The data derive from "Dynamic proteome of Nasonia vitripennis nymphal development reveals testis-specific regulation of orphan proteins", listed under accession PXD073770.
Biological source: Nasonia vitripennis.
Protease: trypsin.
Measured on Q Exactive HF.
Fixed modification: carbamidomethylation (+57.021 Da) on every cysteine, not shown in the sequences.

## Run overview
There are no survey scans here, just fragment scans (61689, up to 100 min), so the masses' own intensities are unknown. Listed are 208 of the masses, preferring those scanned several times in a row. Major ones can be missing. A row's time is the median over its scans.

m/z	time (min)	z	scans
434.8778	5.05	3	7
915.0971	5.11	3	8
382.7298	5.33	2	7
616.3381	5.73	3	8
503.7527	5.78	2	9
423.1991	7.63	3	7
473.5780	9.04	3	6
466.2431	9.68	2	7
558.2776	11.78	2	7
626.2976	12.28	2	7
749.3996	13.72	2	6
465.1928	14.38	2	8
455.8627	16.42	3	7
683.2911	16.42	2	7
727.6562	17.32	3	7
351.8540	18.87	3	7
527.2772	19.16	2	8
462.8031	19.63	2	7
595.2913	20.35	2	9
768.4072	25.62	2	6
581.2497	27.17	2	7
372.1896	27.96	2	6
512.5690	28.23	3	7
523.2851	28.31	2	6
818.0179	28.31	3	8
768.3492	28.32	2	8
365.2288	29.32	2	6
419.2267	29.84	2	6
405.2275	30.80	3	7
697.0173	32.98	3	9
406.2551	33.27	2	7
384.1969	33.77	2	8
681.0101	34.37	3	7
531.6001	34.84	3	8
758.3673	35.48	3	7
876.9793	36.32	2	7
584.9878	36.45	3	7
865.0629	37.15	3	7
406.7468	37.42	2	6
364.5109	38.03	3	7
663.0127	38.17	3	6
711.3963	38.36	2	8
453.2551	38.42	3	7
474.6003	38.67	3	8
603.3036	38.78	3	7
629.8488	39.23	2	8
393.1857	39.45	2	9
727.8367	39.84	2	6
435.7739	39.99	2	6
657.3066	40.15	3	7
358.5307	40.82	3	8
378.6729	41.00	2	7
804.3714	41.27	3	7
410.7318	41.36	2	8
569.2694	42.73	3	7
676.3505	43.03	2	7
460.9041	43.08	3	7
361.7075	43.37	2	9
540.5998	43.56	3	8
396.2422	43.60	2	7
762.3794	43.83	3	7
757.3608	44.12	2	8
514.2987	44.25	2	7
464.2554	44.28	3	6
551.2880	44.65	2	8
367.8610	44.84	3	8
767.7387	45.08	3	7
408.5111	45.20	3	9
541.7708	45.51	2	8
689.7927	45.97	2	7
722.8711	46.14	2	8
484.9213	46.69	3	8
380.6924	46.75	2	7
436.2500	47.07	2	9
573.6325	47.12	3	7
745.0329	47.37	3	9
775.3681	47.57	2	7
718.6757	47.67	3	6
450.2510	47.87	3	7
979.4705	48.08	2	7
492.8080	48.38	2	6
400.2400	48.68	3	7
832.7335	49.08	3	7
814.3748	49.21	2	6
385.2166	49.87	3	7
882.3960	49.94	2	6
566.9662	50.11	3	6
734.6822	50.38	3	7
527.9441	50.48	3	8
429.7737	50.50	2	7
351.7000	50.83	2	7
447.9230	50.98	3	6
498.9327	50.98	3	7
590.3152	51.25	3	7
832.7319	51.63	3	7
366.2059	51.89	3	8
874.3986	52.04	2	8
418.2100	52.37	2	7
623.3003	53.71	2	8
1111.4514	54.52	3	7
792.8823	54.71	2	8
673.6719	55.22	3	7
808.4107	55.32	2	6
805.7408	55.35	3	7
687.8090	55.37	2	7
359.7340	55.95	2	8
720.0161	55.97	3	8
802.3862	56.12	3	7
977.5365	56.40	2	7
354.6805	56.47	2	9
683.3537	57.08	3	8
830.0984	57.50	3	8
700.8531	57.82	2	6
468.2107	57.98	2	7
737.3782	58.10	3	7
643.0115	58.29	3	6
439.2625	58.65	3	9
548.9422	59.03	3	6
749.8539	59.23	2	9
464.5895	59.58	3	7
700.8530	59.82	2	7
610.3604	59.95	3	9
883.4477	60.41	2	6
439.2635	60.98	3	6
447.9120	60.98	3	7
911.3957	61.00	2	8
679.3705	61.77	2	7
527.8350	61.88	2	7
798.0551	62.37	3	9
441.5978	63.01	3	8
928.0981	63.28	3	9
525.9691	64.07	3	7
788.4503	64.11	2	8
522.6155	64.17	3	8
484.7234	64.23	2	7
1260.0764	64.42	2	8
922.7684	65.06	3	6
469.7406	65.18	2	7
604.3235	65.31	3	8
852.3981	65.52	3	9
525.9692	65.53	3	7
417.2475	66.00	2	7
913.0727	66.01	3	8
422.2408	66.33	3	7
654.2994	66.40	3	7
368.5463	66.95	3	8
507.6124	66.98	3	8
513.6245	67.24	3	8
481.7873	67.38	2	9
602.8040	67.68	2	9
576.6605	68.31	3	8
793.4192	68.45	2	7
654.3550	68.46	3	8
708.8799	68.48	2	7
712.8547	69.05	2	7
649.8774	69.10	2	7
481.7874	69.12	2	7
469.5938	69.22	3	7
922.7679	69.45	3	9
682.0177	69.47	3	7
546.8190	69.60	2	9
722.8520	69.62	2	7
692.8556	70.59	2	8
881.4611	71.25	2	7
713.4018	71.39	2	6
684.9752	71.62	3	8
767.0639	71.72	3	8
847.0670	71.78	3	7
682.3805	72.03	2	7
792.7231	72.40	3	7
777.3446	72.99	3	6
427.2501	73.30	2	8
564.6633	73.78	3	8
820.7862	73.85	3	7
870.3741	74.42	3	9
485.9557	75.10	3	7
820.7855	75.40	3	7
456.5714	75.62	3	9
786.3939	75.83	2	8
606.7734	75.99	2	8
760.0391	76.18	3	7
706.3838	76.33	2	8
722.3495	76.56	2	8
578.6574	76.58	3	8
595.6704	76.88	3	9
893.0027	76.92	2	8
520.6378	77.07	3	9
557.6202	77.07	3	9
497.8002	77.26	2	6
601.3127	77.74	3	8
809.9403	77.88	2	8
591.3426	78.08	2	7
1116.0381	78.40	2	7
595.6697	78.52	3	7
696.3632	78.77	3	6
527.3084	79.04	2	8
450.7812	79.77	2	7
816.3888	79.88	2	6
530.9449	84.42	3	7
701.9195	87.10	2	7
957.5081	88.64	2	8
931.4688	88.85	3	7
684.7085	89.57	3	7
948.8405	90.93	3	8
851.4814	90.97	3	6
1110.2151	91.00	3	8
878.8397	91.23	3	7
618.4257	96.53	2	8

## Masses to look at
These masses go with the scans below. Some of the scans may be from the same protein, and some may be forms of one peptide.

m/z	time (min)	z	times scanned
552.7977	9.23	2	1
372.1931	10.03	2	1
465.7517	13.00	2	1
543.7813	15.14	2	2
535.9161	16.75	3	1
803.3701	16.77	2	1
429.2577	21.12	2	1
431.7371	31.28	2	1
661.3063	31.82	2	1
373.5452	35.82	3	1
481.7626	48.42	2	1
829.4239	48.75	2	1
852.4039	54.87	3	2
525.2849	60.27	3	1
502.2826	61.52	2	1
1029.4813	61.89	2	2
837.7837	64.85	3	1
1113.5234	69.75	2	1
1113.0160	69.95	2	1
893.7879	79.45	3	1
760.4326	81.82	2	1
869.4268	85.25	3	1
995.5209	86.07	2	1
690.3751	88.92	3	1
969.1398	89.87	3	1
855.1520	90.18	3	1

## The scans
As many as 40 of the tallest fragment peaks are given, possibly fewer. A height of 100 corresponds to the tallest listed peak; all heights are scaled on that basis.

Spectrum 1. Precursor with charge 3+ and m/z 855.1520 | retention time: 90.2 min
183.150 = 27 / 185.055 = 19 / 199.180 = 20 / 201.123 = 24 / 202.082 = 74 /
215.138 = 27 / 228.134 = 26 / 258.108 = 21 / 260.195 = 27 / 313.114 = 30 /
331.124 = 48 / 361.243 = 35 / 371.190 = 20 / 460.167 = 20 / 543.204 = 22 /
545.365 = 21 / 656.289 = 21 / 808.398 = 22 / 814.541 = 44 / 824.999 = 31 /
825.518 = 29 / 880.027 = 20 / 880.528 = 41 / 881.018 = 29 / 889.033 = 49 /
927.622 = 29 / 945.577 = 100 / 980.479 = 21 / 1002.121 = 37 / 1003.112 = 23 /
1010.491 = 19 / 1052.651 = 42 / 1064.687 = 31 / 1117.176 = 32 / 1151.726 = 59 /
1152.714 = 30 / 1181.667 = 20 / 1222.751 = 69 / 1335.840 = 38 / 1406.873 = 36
Identified fragments:
m/z 260.195: y2
m/z 361.243: y3
m/z 545.365: y5
m/z 814.541: y8
m/z 927.622: y9
m/z 1064.687: y10
m/z 1151.726: y11
m/z 1222.751: y12
m/z 1335.840: y13
m/z 1406.873: y14
m/z 824.999: y16^2+
m/z 889.033: y17^2+
m/z 945.577: y18^2+
m/z 1002.121: y19^2+
m/z 1052.651: y20^2+
m/z 1117.176: y21^2+
m/z 1181.667: y22^2+
m/z 202.082: b2
m/z 331.124: b3
m/z 460.167: b4
m/z 880.027: y17-H2O^2+
m/z 880.528: y17-NH3^2+
m/z 185.055: b2-NH3
m/z 313.114: b3-H2O
m/z 543.204: b5-H2O
m/z 656.289: b6-H2O
m/z 215.138: int TL
m/z 258.108: int QE
m/z 371.190: int LQE
Assignment: NSEETLLQELALASHLGLVAITIK (0.99)

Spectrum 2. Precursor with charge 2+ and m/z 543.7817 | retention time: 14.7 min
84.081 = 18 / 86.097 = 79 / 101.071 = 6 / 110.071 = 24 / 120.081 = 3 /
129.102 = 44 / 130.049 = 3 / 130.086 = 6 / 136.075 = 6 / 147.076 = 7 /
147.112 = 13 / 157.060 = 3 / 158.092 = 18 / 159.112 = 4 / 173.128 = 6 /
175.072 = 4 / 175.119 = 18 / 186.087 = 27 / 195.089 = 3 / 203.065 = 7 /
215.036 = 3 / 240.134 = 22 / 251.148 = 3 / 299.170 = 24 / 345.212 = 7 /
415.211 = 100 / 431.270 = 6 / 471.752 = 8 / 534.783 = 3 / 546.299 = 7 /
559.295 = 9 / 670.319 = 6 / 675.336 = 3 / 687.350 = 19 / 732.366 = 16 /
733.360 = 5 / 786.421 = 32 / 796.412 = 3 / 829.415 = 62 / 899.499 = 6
Identified fragments:
m/z 175.119: y1
m/z 431.270: y4
m/z 546.299: y5
m/z 675.336: y6
m/z 732.366: y7
m/z 829.415: y8
m/z 415.211: y8^2+
m/z 471.752: y9^2+
m/z 158.092: y1-NH3
m/z 240.134: b3-H2O
m/z 84.081: imm K-NH3
m/z 86.097: imm L/I
Assignment: GSLPGEDAGKR (0.99)
Another precursor seems to contribute: NAIVQQQQR, 2+, precursor 542.80. Ions: b2 186.087, b3 299.170, y4 559.295, y5 687.350, y6 786.421, y7 899.499

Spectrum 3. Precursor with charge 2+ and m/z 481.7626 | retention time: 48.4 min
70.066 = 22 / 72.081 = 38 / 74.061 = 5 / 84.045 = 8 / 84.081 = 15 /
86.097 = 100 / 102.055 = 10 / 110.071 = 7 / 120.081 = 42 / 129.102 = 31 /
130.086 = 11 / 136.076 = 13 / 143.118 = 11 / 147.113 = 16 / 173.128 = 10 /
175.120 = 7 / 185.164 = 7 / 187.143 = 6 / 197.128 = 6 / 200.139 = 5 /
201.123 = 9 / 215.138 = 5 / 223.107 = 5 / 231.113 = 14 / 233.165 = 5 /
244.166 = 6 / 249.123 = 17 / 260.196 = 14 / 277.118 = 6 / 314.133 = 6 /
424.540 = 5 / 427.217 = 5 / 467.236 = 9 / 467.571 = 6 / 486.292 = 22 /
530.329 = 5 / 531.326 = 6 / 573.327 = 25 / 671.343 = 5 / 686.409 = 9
Identified fragments:
m/z 147.113: y1
m/z 260.196: y2
m/z 486.292: y4
m/z 573.327: y5
m/z 686.409: y6
m/z 277.118: b2
m/z 129.102: y1-H2O
m/z 130.086: y1-NH3
m/z 102.055: a1
m/z 249.123: a2
m/z 173.128: int IS-CO
m/z 201.123: int IS
m/z 314.133: int SPE
m/z 427.217: int ISPE
m/z 70.066: imm P
m/z 84.045: imm E-H2O
m/z 84.081: imm K-NH3
m/z 86.097: imm L/I
m/z 120.081: imm F
Assignment: EFISPEIK (0.99)

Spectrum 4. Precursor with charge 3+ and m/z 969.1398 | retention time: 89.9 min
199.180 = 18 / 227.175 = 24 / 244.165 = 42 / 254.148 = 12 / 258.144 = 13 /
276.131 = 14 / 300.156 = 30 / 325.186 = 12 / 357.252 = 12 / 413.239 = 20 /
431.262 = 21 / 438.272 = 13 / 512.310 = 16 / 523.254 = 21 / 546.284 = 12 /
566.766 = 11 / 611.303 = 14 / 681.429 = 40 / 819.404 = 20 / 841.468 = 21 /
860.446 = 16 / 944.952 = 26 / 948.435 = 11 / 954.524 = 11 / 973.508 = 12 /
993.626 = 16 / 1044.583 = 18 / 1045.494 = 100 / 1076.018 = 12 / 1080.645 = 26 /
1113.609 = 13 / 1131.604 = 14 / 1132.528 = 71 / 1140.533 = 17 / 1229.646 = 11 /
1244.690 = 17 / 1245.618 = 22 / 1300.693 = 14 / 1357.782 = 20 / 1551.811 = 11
Identified fragments:
m/z 431.262: y4
m/z 546.284: y5
m/z 819.404: y7
m/z 948.435: y8
m/z 1045.494: y9
m/z 523.254: y9^2+
m/z 1132.528: y10
m/z 566.766: y10^2+
m/z 1245.618: y11
m/z 300.156: b3
m/z 413.239: b4
m/z 512.310: b5
m/z 841.468: b8
m/z 258.144: y2-NH3
m/z 199.180: int IL-CO
m/z 227.175: int IL
Assignment: ADILVSELLGSFGDNELSPECLDGVQK (0.90)

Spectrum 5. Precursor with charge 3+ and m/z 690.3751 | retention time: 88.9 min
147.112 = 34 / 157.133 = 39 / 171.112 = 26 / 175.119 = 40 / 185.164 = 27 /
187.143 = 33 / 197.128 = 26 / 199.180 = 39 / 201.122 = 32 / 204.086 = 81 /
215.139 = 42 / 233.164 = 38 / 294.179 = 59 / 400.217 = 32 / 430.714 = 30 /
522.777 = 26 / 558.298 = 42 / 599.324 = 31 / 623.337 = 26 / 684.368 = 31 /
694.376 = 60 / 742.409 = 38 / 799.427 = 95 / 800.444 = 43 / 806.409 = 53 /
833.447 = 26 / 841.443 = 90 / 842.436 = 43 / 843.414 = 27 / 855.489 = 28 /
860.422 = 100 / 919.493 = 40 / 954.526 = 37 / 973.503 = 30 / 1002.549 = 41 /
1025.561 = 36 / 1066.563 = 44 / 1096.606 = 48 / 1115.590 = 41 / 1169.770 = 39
Identified fragments:
m/z 294.179: y2
m/z 623.337: y5
m/z 694.376: y6
m/z 841.443: y7
m/z 954.526: y8
m/z 1025.561: y9
m/z 1096.606: y10
m/z 860.422: b8
m/z 430.714: b8^2+
m/z 973.503: b9
m/z 522.777: b10^2+
m/z 1115.590: b11
m/z 558.298: b11^2+
m/z 684.368: precursor-H2O^3+
m/z 201.122: int SL
m/z 400.217: int GDKV
Assignment: FNGDKVQAIAALFAESLKF (0.90)

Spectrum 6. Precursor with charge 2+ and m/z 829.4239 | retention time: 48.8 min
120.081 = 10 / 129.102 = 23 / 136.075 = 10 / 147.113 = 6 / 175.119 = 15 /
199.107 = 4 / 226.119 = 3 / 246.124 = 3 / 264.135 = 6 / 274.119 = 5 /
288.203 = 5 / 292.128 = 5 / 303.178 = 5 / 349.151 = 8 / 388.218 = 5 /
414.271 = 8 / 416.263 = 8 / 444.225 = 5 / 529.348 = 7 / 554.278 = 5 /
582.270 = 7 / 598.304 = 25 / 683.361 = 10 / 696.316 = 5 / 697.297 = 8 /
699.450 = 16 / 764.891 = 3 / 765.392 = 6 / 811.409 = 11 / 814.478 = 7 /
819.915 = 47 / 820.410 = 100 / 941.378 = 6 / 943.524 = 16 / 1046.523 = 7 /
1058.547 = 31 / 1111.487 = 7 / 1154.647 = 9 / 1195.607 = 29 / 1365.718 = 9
Identified fragments:
m/z 175.119: y1
m/z 303.178: y2
m/z 416.263: y3
m/z 529.348: y4
m/z 699.450: y6
m/z 814.478: y7
m/z 943.524: y8
m/z 1058.547: y9
m/z 1195.607: y10
m/z 598.304: y10^2+
m/z 1365.718: y12
m/z 683.361: y12^2+
m/z 764.891: y13^2+
m/z 292.128: b2
m/z 349.151: b3
m/z 274.119: b2-H2O
m/z 444.225: b4-H2O
m/z 582.270: b5-NH3
m/z 696.316: b6-H2O
m/z 697.297: b6-NH3
m/z 264.135: a2
m/z 819.915: precursor-H2O^2+
m/z 820.410: precursor-NH3^2+
m/z 136.075: imm Y
m/z 765.392: y13^2+ M+1
Assignment: QYGIHDEDAVILQR as its M+1 isotope (0.99)

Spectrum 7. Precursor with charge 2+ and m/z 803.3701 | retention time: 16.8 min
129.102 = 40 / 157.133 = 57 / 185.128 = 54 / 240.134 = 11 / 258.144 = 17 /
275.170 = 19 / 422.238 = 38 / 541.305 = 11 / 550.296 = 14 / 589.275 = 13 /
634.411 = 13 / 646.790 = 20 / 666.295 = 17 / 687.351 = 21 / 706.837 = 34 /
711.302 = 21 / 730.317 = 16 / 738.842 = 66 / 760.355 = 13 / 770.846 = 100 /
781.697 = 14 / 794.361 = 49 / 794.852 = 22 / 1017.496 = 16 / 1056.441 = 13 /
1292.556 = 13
Identified fragments:
m/z 275.170: y2
m/z 422.238: y3
m/z 550.296: y4
m/z 687.351: y5
m/z 1017.496: y8
m/z 589.275: y9^2+
m/z 1292.556: y10
m/z 646.790: y10^2+
m/z 711.302: y11^2+
m/z 185.128: b2
m/z 1056.441: b9
m/z 666.295: b11^2+
m/z 730.317: b12^2+
m/z 129.102: y1-H2O
m/z 258.144: y2-NH3
m/z 157.133: a2
m/z 794.361: precursor-H2O^2+
m/z 794.852: precursor-NH3^2+
Assignment: ALEDCSKDHQFQK (0.99)

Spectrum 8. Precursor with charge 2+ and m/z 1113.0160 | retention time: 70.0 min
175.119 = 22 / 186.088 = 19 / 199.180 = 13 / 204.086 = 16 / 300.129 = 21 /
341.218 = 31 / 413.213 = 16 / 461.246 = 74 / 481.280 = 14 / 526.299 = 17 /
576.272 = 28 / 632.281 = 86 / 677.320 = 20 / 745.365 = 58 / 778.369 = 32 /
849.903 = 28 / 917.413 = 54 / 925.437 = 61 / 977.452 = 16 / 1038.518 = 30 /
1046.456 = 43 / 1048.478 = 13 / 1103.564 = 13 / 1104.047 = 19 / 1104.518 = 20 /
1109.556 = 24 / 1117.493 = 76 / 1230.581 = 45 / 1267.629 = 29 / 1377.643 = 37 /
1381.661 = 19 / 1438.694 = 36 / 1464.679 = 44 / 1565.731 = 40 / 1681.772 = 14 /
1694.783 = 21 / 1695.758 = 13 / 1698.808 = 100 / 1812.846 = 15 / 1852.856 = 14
Identified fragments:
m/z 175.119: y1
m/z 632.281: y5
m/z 745.365: y6
m/z 917.413: y8
m/z 1046.456: y9
m/z 1117.493: y10
m/z 1230.581: y11
m/z 1377.643: y12
m/z 1464.679: y13
m/z 1565.731: y14
m/z 977.452: y18^2+
m/z 1104.518: precursor-NH3^2+
Assignment: IGTTGTETSFLAEGDLPECAR (0.90)

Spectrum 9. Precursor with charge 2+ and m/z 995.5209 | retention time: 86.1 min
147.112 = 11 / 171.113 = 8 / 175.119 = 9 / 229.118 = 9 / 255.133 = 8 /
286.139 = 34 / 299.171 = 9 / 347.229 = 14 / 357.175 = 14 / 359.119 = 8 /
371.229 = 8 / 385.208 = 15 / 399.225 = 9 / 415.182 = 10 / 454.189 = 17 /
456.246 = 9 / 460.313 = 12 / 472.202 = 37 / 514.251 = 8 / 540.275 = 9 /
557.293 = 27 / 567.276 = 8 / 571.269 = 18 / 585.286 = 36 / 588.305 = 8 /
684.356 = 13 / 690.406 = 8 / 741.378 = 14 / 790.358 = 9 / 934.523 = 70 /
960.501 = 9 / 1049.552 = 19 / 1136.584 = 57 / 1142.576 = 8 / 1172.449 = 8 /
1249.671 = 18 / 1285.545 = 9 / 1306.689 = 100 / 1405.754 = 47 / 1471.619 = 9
Identified fragments:
m/z 147.112: y1
m/z 347.229: y3
m/z 460.313: y4
m/z 690.406: y6
m/z 934.523: y8
m/z 1049.552: y9
m/z 1136.584: y10
m/z 1249.671: y11
m/z 1306.689: y12
m/z 1405.754: y13
m/z 415.182: b4
m/z 472.202: b5
m/z 585.286: b6
m/z 684.356: b7
m/z 741.378: b8
m/z 454.189: b5-H2O
m/z 567.276: b6-H2O
m/z 557.293: a6
m/z 171.113: int GL
m/z 229.118: int DI
m/z 286.139: int IDG
m/z 385.208: int DGLV
m/z 399.225: int IDGL
m/z 588.305: int PFTEI
Assignment: ADIDGLVGISDPFTEITVK (0.99)

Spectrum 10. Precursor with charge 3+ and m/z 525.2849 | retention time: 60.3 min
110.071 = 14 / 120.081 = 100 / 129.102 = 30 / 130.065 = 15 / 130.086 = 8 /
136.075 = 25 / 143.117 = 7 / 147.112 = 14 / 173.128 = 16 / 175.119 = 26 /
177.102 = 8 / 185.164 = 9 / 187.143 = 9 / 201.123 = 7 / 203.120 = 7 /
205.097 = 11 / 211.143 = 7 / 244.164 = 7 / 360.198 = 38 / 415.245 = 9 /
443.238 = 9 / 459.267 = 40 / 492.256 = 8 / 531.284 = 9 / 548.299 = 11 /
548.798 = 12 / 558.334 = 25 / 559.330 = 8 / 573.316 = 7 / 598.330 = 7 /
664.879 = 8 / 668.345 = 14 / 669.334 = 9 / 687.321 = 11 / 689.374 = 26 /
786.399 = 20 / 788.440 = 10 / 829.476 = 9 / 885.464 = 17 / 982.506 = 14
Identified fragments:
m/z 175.119: y1
m/z 360.198: y4
m/z 459.267: y5
m/z 558.334: y6
m/z 689.374: y7
m/z 788.440: y8
m/z 687.321: b6
m/z 786.399: b7
m/z 885.464: b8
m/z 443.238: b8^2+
Assignment: NEKDSIVVMVVGAGR (0.99)

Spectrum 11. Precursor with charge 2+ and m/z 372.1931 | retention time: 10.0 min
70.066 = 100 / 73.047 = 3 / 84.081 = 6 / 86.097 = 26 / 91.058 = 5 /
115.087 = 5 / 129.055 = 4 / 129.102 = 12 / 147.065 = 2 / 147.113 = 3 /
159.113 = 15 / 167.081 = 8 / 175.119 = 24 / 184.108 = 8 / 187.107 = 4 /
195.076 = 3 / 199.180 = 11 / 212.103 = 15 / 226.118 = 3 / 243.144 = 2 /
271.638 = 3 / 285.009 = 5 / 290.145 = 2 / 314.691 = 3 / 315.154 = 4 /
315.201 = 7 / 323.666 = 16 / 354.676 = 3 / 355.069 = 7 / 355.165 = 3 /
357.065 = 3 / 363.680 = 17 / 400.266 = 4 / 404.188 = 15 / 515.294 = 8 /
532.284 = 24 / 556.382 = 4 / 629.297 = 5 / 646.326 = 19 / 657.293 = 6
Identified fragments: none made
Assignment: none found

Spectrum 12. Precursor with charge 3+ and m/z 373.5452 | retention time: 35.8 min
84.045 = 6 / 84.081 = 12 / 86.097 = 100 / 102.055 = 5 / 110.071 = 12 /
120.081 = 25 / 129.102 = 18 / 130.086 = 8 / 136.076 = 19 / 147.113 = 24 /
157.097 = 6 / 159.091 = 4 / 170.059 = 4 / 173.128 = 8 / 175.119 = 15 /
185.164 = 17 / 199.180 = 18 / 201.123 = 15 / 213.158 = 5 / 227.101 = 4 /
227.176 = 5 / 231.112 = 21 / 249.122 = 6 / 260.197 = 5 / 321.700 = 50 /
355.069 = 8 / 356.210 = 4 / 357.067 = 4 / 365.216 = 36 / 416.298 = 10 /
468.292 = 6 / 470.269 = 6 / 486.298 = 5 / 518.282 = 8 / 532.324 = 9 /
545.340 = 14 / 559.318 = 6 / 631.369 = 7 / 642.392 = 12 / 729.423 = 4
Compared with scan 3, this peptide measures about 156.10 Da heavier. Moved by the same mass: scan 3's y2 to 416.298 (y3 here), y4 to 642.392 (y5 here), y5 to 729.423 (y6 here).
Identified fragments:
m/z 175.119: y1
m/z 416.298: y3
m/z 545.340: y4
m/z 642.392: y5
m/z 321.700: y5^2+
m/z 729.423: y6
m/z 365.216: y6^2+
m/z 356.210: y6-H2O^2+
m/z 102.055: a1
m/z 249.122: a2
m/z 173.128: int IS-CO
m/z 201.123: int IS
m/z 227.101: int PE
m/z 84.045: imm E-H2O
m/z 84.081: imm K-NH3
m/z 86.097: imm L/I
m/z 120.081: imm F
Assignment: EFISPEIKR (0.99)

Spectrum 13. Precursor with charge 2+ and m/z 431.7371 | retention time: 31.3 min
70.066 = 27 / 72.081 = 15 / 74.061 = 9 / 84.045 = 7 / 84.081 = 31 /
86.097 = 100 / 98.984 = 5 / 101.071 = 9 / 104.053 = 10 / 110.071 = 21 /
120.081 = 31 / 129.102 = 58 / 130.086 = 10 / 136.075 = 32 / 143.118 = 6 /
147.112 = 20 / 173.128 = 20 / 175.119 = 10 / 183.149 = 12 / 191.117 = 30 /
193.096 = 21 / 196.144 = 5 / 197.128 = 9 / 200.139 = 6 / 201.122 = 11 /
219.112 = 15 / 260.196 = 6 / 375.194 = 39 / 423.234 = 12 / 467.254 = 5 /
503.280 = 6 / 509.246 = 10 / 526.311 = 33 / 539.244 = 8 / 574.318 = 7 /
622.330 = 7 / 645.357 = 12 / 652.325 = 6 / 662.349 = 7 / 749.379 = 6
Identified fragments:
m/z 147.112: y1
m/z 539.244: y4
m/z 652.325: y5
m/z 749.379: y6
m/z 375.194: y6^2+
m/z 129.102: y1-H2O
m/z 130.086: y1-NH3
m/z 183.149: a2
m/z 70.066: imm P
m/z 84.081: imm K-NH3
m/z 86.097: imm L/I
m/z 136.075: imm Y
Assignment: IPIDNYK (0.80)

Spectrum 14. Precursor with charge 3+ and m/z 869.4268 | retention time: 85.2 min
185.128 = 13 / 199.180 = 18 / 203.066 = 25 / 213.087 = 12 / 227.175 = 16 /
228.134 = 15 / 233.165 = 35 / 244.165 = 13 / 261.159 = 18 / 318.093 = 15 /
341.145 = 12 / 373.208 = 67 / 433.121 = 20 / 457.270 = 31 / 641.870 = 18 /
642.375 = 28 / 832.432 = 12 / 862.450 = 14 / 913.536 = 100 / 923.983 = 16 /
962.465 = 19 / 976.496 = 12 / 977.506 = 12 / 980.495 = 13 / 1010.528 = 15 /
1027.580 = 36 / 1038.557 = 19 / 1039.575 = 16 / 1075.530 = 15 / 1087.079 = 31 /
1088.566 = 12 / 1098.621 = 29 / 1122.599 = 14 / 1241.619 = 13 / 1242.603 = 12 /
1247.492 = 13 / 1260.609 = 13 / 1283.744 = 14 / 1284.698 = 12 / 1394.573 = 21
Identified fragments:
m/z 913.536: y8
m/z 457.270: y8^2+
m/z 1027.580: y9
m/z 1098.621: y10
m/z 1038.557: y18^2+
m/z 1087.079: y19^2+
m/z 203.066: b2
m/z 318.093: b3
m/z 433.121: b4
m/z 1247.492: b11
m/z 1394.573: b12
m/z 185.128: int LA
m/z 199.180: int LL-CO
m/z 213.087: int DP
m/z 227.175: int LL
m/z 233.165: int FL-CO
m/z 261.159: int FL
m/z 341.145: int PDQ
Assignment: SDDDPAMIRDMFLANPDQLSLLK as its M+1 isotope (0.90)

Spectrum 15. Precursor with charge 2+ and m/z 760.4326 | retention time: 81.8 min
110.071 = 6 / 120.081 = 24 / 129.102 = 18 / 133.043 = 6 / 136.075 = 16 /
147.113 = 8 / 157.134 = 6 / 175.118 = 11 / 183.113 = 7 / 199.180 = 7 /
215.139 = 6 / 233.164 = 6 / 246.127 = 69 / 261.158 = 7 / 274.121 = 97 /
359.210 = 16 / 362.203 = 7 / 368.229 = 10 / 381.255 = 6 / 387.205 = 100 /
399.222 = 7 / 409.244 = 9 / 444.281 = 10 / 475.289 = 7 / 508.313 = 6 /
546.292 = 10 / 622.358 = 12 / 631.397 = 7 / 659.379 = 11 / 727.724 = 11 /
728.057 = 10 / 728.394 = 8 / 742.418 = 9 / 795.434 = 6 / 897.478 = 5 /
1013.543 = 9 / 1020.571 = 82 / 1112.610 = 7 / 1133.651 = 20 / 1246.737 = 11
Identified fragments:
m/z 147.113: y1
m/z 261.158: y2
m/z 362.203: y3
m/z 475.289: y4
m/z 622.358: y5
m/z 1020.571: y9
m/z 1133.651: y10
m/z 1246.737: y11
m/z 274.121: b2
m/z 387.205: b3
m/z 129.102: y1-H2O
m/z 133.043: a1
m/z 246.127: a2
m/z 359.210: a3
m/z 215.139: int IT
m/z 399.222: int PTTV
m/z 546.292: int PTTVF
m/z 659.379: int PTTVFI
m/z 120.081: imm F
Assignment: CLIIPTTVFITNK (0.99)

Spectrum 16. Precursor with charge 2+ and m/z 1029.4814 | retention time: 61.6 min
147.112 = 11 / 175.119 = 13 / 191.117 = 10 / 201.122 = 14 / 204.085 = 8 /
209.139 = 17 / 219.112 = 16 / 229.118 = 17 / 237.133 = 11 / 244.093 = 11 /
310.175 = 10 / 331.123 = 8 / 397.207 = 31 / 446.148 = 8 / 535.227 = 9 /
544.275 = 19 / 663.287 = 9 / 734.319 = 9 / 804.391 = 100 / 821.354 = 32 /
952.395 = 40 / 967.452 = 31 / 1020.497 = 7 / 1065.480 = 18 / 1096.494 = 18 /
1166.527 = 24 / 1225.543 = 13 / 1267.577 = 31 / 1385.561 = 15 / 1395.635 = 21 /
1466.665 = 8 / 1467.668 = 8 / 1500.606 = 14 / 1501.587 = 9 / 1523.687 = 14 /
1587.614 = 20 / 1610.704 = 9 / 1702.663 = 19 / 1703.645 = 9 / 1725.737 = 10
Identified fragments:
m/z 175.119: y1
m/z 535.227: y4
m/z 663.287: y5
m/z 734.319: y6
m/z 821.354: y7
m/z 952.395: y8
m/z 1065.480: y9
m/z 1166.527: y10
m/z 1267.577: y11
m/z 1395.635: y12
m/z 1466.665: y13
m/z 1523.687: y14
m/z 1610.704: y15
m/z 1725.737: y16
m/z 219.112: b2
m/z 191.117: a2
m/z 331.123: int DSGA
m/z 1467.668: y13 M+1
Assignment: AFIDSGAQTTIMSAQCAER as its M+1 isotope (0.99)

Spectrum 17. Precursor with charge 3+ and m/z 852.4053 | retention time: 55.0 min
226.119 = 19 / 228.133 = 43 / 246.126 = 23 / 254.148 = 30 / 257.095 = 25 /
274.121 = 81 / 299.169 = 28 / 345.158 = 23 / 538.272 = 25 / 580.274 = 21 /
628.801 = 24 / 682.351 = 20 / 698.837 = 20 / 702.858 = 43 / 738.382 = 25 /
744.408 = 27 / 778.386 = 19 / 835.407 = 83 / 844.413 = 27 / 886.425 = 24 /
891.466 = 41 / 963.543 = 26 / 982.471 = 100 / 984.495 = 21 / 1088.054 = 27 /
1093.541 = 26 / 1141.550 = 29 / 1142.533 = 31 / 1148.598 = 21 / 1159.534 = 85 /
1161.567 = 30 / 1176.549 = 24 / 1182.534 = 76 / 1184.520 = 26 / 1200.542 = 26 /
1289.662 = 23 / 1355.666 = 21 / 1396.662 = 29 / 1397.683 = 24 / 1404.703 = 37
Identified fragments: none made
Assignment: unknown

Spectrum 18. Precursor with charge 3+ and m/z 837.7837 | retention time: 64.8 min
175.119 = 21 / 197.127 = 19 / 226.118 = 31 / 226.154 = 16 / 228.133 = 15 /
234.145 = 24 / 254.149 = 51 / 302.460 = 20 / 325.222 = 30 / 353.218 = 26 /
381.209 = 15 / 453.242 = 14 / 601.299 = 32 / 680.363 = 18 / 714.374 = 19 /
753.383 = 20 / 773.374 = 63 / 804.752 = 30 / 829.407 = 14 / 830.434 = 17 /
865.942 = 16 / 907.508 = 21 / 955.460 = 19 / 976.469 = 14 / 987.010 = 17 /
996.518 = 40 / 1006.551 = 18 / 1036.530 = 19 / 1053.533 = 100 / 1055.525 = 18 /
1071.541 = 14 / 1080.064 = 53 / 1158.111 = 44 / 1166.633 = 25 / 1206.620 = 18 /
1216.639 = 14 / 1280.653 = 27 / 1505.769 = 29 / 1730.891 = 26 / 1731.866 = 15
Identified fragments:
m/z 234.145: y2
m/z 381.209: y3
m/z 601.299: y5
m/z 714.374: y6
m/z 996.518: y9
m/z 1053.533: y10
m/z 1166.633: y11
m/z 1280.653: y12
m/z 1505.769: y14
m/z 753.383: y14^2+
m/z 1730.891: y16
m/z 865.942: y16^2+
m/z 987.010: y18^2+
m/z 1036.530: y19^2+
m/z 1080.064: y20^2+
m/z 1158.111: y22^2+
m/z 1206.620: y23^2+
m/z 804.752: y23^3+
m/z 197.127: b2
m/z 254.149: b3
m/z 353.218: b4
m/z 1006.551: b10
m/z 1071.541: y20-NH3^2+
m/z 226.154: a3
m/z 325.222: a4
m/z 226.118: int PQ
m/z 228.133: int NI
m/z 453.242: int PQNI
Assignment: VPGVSVNKPQPQNIGPNALGYFSK (0.99)

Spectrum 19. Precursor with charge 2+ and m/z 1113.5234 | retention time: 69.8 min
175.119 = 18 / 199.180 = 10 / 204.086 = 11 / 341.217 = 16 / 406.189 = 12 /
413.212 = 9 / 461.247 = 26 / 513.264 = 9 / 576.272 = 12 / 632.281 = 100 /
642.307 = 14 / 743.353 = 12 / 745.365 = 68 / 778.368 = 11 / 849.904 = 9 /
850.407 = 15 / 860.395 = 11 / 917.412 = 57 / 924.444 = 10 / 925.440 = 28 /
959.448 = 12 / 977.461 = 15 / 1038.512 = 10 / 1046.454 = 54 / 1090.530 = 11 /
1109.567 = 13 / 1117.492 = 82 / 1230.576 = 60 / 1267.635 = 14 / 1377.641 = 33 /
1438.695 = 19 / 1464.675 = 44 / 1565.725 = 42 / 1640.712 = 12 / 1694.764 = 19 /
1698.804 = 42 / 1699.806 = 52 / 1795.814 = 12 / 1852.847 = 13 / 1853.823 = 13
Identified fragments:
m/z 175.119: y1
m/z 406.189: y3
m/z 632.281: y5
m/z 745.365: y6
m/z 860.395: y7
m/z 917.412: y8
m/z 1046.454: y9
m/z 1117.492: y10
m/z 1230.576: y11
m/z 1377.641: y12
m/z 1464.675: y13
m/z 1565.725: y14
m/z 1694.764: y15
m/z 1795.814: y16
m/z 1852.847: y17
m/z 513.264: b6-H2O
m/z 642.307: b7-H2O
m/z 743.353: b8-H2O
m/z 1090.530: b11-H2O
Assignment: IGTTGTETSFLAEGDLPECAR as its M+1 isotope (0.99)

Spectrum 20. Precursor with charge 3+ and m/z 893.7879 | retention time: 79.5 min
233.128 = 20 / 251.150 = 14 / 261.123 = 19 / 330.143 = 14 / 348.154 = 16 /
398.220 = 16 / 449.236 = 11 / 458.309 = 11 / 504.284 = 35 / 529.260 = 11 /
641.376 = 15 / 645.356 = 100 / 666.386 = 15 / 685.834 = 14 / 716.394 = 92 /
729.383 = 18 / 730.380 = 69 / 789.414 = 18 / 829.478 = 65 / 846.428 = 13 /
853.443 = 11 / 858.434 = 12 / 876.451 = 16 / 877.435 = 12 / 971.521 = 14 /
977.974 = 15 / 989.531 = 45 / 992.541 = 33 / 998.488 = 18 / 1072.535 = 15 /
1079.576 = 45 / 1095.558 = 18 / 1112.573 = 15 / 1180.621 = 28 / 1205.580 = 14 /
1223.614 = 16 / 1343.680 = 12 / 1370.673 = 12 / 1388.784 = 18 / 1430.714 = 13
Identified fragments:
m/z 449.236: y4
m/z 645.356: y6
m/z 716.394: y7
m/z 829.478: y8
m/z 992.541: y9
m/z 1079.576: y10
m/z 1180.621: y11
m/z 1343.680: y12
m/z 1430.714: y13
m/z 504.284: b4
m/z 789.414: b7
m/z 876.451: b8
m/z 989.531: b9
m/z 1223.614: b22^2+
m/z 858.434: b8-H2O
m/z 971.521: b9-H2O
m/z 233.128: int PY-CO
m/z 261.123: int PY
m/z 330.143: int PYS-H2O
m/z 348.154: int PYS
Assignment: FLKDDGISIPYSYTSYIAPVQSSK (0.99)

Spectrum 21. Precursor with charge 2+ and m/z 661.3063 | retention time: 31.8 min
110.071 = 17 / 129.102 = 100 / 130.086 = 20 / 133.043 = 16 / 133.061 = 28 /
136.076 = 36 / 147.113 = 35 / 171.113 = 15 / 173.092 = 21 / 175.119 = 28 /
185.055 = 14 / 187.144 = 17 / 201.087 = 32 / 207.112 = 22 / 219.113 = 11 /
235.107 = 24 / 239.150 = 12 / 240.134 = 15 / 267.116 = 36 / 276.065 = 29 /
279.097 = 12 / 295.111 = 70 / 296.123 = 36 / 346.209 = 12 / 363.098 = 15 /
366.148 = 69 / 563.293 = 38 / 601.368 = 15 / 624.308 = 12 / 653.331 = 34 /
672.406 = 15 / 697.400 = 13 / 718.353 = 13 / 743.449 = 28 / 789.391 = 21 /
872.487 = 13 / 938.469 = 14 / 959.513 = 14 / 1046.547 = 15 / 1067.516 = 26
Identified fragments:
m/z 147.113: y1
m/z 346.209: y3
m/z 601.368: y6
m/z 672.406: y7
m/z 743.449: y8
m/z 872.487: y9
m/z 959.513: y10
m/z 1046.547: y11
m/z 276.065: b2
m/z 363.098: b3
m/z 129.102: y1-H2O
m/z 130.086: y1-NH3
m/z 133.043: a1
Assignment: CDSSEAAAALAQK (0.99)

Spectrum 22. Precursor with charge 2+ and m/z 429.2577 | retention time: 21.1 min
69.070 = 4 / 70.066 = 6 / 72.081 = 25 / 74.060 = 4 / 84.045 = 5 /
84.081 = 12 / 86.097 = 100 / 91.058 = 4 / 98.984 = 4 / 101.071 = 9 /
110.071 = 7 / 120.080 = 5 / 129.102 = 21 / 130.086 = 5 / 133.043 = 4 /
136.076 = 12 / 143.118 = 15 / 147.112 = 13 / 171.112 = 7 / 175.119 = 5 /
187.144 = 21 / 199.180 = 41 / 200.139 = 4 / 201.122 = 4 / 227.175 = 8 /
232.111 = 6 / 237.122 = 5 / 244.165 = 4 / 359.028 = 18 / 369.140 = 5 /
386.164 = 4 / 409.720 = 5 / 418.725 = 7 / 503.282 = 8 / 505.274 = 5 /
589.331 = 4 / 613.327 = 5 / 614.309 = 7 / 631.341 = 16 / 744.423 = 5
Identified fragments:
m/z 147.112: y1
m/z 503.282: y4
m/z 631.341: y5
m/z 744.423: y6
m/z 227.175: b2
m/z 129.102: y1-H2O
m/z 130.086: y1-NH3
m/z 613.327: y5-H2O
m/z 614.309: y5-NH3
m/z 199.180: a2
m/z 386.164: int QEQ
m/z 72.081: imm V
m/z 84.045: imm E-H2O
m/z 84.081: imm K-NH3
m/z 86.097: imm L/I
m/z 101.071: imm Q
Assignment: ILQEQVK (0.99)

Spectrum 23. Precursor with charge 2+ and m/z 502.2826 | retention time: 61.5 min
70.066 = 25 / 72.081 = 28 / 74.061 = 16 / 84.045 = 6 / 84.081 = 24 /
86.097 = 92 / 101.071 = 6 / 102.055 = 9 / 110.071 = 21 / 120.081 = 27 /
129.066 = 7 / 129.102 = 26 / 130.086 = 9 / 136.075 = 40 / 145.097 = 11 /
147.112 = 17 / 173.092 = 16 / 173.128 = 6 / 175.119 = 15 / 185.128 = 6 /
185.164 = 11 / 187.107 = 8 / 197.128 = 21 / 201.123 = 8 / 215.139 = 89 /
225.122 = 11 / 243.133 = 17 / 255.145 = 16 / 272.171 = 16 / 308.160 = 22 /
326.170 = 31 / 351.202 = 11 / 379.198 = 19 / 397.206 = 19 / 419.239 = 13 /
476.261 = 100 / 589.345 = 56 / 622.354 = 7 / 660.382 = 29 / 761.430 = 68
Identified fragments:
m/z 175.119: y1
m/z 272.171: y2
m/z 419.239: y3
m/z 476.261: y4
m/z 589.345: y5
m/z 660.382: y6
m/z 761.430: y7
m/z 243.133: b2
m/z 255.145: y2-NH3
m/z 225.122: b2-H2O
m/z 326.170: b3-H2O
m/z 397.206: b4-H2O
m/z 102.055: a1
m/z 215.139: a2
m/z 145.097: int TA-CO
m/z 173.092: int TA
m/z 185.128: int AL
m/z 70.066: imm P
m/z 74.061: imm T
m/z 84.045: imm E-H2O
m/z 86.097: imm L/I
m/z 120.081: imm F
Assignment: EITALGFPR (0.99)

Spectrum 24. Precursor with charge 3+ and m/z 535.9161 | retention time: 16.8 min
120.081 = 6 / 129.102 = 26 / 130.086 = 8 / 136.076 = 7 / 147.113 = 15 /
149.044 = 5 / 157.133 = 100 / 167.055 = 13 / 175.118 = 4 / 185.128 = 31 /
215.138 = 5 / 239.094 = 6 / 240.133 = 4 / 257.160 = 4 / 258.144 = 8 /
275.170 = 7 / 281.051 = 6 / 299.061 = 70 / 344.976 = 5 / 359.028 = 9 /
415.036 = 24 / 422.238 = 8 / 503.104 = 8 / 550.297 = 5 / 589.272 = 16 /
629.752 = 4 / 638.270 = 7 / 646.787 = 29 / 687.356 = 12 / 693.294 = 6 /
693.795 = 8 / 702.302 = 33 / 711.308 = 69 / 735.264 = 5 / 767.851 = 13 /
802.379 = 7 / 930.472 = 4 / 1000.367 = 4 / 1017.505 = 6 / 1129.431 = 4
Same neutral mass as scan 7, at another charge and at about the same time. Recurring here: scan 7's y2, y3, y4, y5, y8, y9^2+, y10^2+ and y11^2+.
Identified fragments:
m/z 147.113: y1
m/z 275.170: y2
m/z 422.238: y3
m/z 550.297: y4
m/z 687.356: y5
m/z 802.379: y6
m/z 930.472: y7
m/z 1017.505: y8
m/z 589.272: y9^2+
m/z 646.787: y10^2+
m/z 711.308: y11^2+
m/z 767.851: y12^2+
m/z 185.128: b2
m/z 129.102: y1-H2O
m/z 130.086: y1-NH3
m/z 257.160: y2-H2O
m/z 258.144: y2-NH3
m/z 638.270: y10-NH3^2+
m/z 702.302: y11-H2O^2+
m/z 157.133: a2
m/z 120.081: imm F
Assignment: ALEDCSKDHQFQK (0.99)

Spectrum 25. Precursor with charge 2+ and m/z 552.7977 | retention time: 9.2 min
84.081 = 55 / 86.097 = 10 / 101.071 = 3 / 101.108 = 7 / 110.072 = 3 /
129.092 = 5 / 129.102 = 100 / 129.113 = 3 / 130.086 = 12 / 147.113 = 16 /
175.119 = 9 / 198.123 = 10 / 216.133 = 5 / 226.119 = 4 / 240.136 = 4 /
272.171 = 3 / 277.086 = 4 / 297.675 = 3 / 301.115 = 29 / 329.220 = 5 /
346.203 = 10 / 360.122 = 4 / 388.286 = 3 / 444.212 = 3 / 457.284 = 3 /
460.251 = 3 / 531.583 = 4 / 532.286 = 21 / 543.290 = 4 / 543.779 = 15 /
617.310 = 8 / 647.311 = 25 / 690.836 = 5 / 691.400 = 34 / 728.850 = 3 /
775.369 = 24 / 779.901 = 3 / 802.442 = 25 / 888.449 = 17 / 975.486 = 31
Identified fragments:
m/z 175.119: y1
m/z 272.171: y2
m/z 457.284: y4
m/z 297.675: y5^2+
m/z 691.400: y6
m/z 346.203: y6^2+
m/z 460.251: y8^2+
m/z 301.115: b3
m/z 84.081: imm K-NH3
m/z 86.097: imm L/I
m/z 101.108: imm K
m/z 110.072: imm H
m/z 129.113: imm R
Assignment: ANDIPHGKPR (0.99)

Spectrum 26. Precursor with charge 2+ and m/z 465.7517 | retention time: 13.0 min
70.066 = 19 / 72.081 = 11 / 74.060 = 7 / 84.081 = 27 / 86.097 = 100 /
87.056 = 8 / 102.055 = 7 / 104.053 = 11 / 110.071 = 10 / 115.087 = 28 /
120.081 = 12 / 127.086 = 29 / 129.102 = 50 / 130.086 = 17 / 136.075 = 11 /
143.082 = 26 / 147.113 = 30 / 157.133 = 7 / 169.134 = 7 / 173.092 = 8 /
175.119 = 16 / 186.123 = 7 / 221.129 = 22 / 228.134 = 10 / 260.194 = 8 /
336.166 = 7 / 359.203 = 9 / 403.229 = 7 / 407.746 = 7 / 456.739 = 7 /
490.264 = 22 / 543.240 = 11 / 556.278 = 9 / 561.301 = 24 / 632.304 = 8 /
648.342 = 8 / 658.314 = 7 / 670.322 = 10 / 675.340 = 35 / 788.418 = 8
Identified fragments:
m/z 147.113: y1
m/z 403.229: y4
m/z 490.264: y5
m/z 561.301: y6
m/z 675.340: y7
m/z 788.418: y8
m/z 143.082: b2
m/z 129.102: y1-H2O
m/z 130.086: y1-NH3
m/z 658.314: y7-NH3
m/z 115.087: a2
m/z 228.134: int LN
m/z 84.081: imm K-NH3
m/z 86.097: imm L/I
m/z 87.056: imm N
Assignment: AALNASANAK (0.99)

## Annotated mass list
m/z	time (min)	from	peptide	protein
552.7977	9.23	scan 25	ANDIPHGKPR	La-related protein 7 (A0A7M7Q8C8)
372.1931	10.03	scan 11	unassigned	-
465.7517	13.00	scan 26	AALNASANAK	Protein arginine N-methyltransferase (A0A7M7G5J0)
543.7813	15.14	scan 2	GSLPGEDAGKR	RRM domain-containing protein (A0A7M7Q8D2)
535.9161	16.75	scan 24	ALEDCSKDHQFQK	Protein DDI1 homolog 2 (A0A7M7PUV2)
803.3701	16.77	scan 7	ALEDCSKDHQFQK	Protein DDI1 homolog 2 (A0A7M7PUV2)
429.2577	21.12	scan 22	ILQEQVK	Protein DDI1 homolog 2 (A0A7M7PUV2)
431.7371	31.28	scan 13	IPIDNYK (uncertain)	Vacuolar protein sorting-associated protein 35 (A0A7M7G6D6), if the peptide is right
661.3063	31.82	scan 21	CDSSEAAAALAQK	La-related protein 7 (A0A7M7Q8C8)
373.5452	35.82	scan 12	EFISPEIKR	Protein arginine N-methyltransferase (A0A7M7G5J0)
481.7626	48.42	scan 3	EFISPEIK	Protein arginine N-methyltransferase (A0A7M7G5J0)
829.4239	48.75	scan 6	QYGIHDEDAVILQR as its M+1 isotope	Protein DDI1 homolog 2 (A0A7M7PUV2)
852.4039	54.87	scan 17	unassigned	-
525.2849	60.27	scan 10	NEKDSIVVMVVGAGR	Protein arginine N-methyltransferase (A0A7M7G5J0)
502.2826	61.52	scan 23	EITALGFPR	Protein DDI1 homolog 2 (A0A7M7PUV2)
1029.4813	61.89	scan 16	AFIDSGAQTTIMSAQCAER as its M+1 isotope	Protein DDI1 homolog 2 (A0A7M7PUV2)
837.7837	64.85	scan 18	VPGVSVNKPQPQNIGPNALGYFSK	Protein DDI1 homolog 2 (A0A7M7PUV2)
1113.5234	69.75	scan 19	IGTTGTETSFLAEGDLPECAR as its M+1 isotope	Protein DDI1 homolog 2 (A0A7M7PUV2)
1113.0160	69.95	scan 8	IGTTGTETSFLAEGDLPECAR	Protein DDI1 homolog 2 (A0A7M7PUV2)
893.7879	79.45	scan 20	FLKDDGISIPYSYTSYIAPVQSSK	Protein arginine N-methyltransferase (A0A7M7G5J0)
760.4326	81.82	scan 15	CLIIPTTVFITNK	Protein arginine N-methyltransferase (A0A7M7G5J0)
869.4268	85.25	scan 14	SDDDPAMIRDMFLANPDQLSLLK as its M+1 isotope	Protein DDI1 homolog 2 (A0A7M7PUV2)
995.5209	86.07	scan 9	ADIDGLVGISDPFTEITVK	Protein DDI1 homolog 2 (A0A7M7PUV2)
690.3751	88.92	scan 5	FNGDKVQAIAALFAESLKF	Protein DDI1 homolog 2 (A0A7M7PUV2)
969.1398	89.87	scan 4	ADILVSELLGSFGDNELSPECLDGVQK	Protein arginine N-methyltransferase (A0A7M7G5J0)
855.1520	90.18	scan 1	NSEETLLQELALASHLGLVAITIK	Protein arginine N-methyltransferase (A0A7M7G5J0)

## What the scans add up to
- Scans 1, 3, 4, 10, 12, 15, 20 and 26: 8 peptides of Protein arginine N-methyltransferase (100115766, A0A7M7G5J0). These scans cover residues 46-54, 94-117, 219-231, 345-359, 365-374 and 420-470 of its 628 residues.
- Scans 5, 6, 7, 8, 9, 14, 16, 18, 19, 22, 23 and 24: 10 peptides of Protein DDI1 homolog 2 (A0A7M7PUV2). These scans cover residues 61-74, 99-145, 166-172, 241-259, 335-355, 372-384, 403-430 and 440-458 of its 458 residues.
- Scans 21 and 25: 2 peptides of La-related protein 7 (A0A7M7Q8C8). These scans cover residues 42-51 and 565-577 of its 638 residues.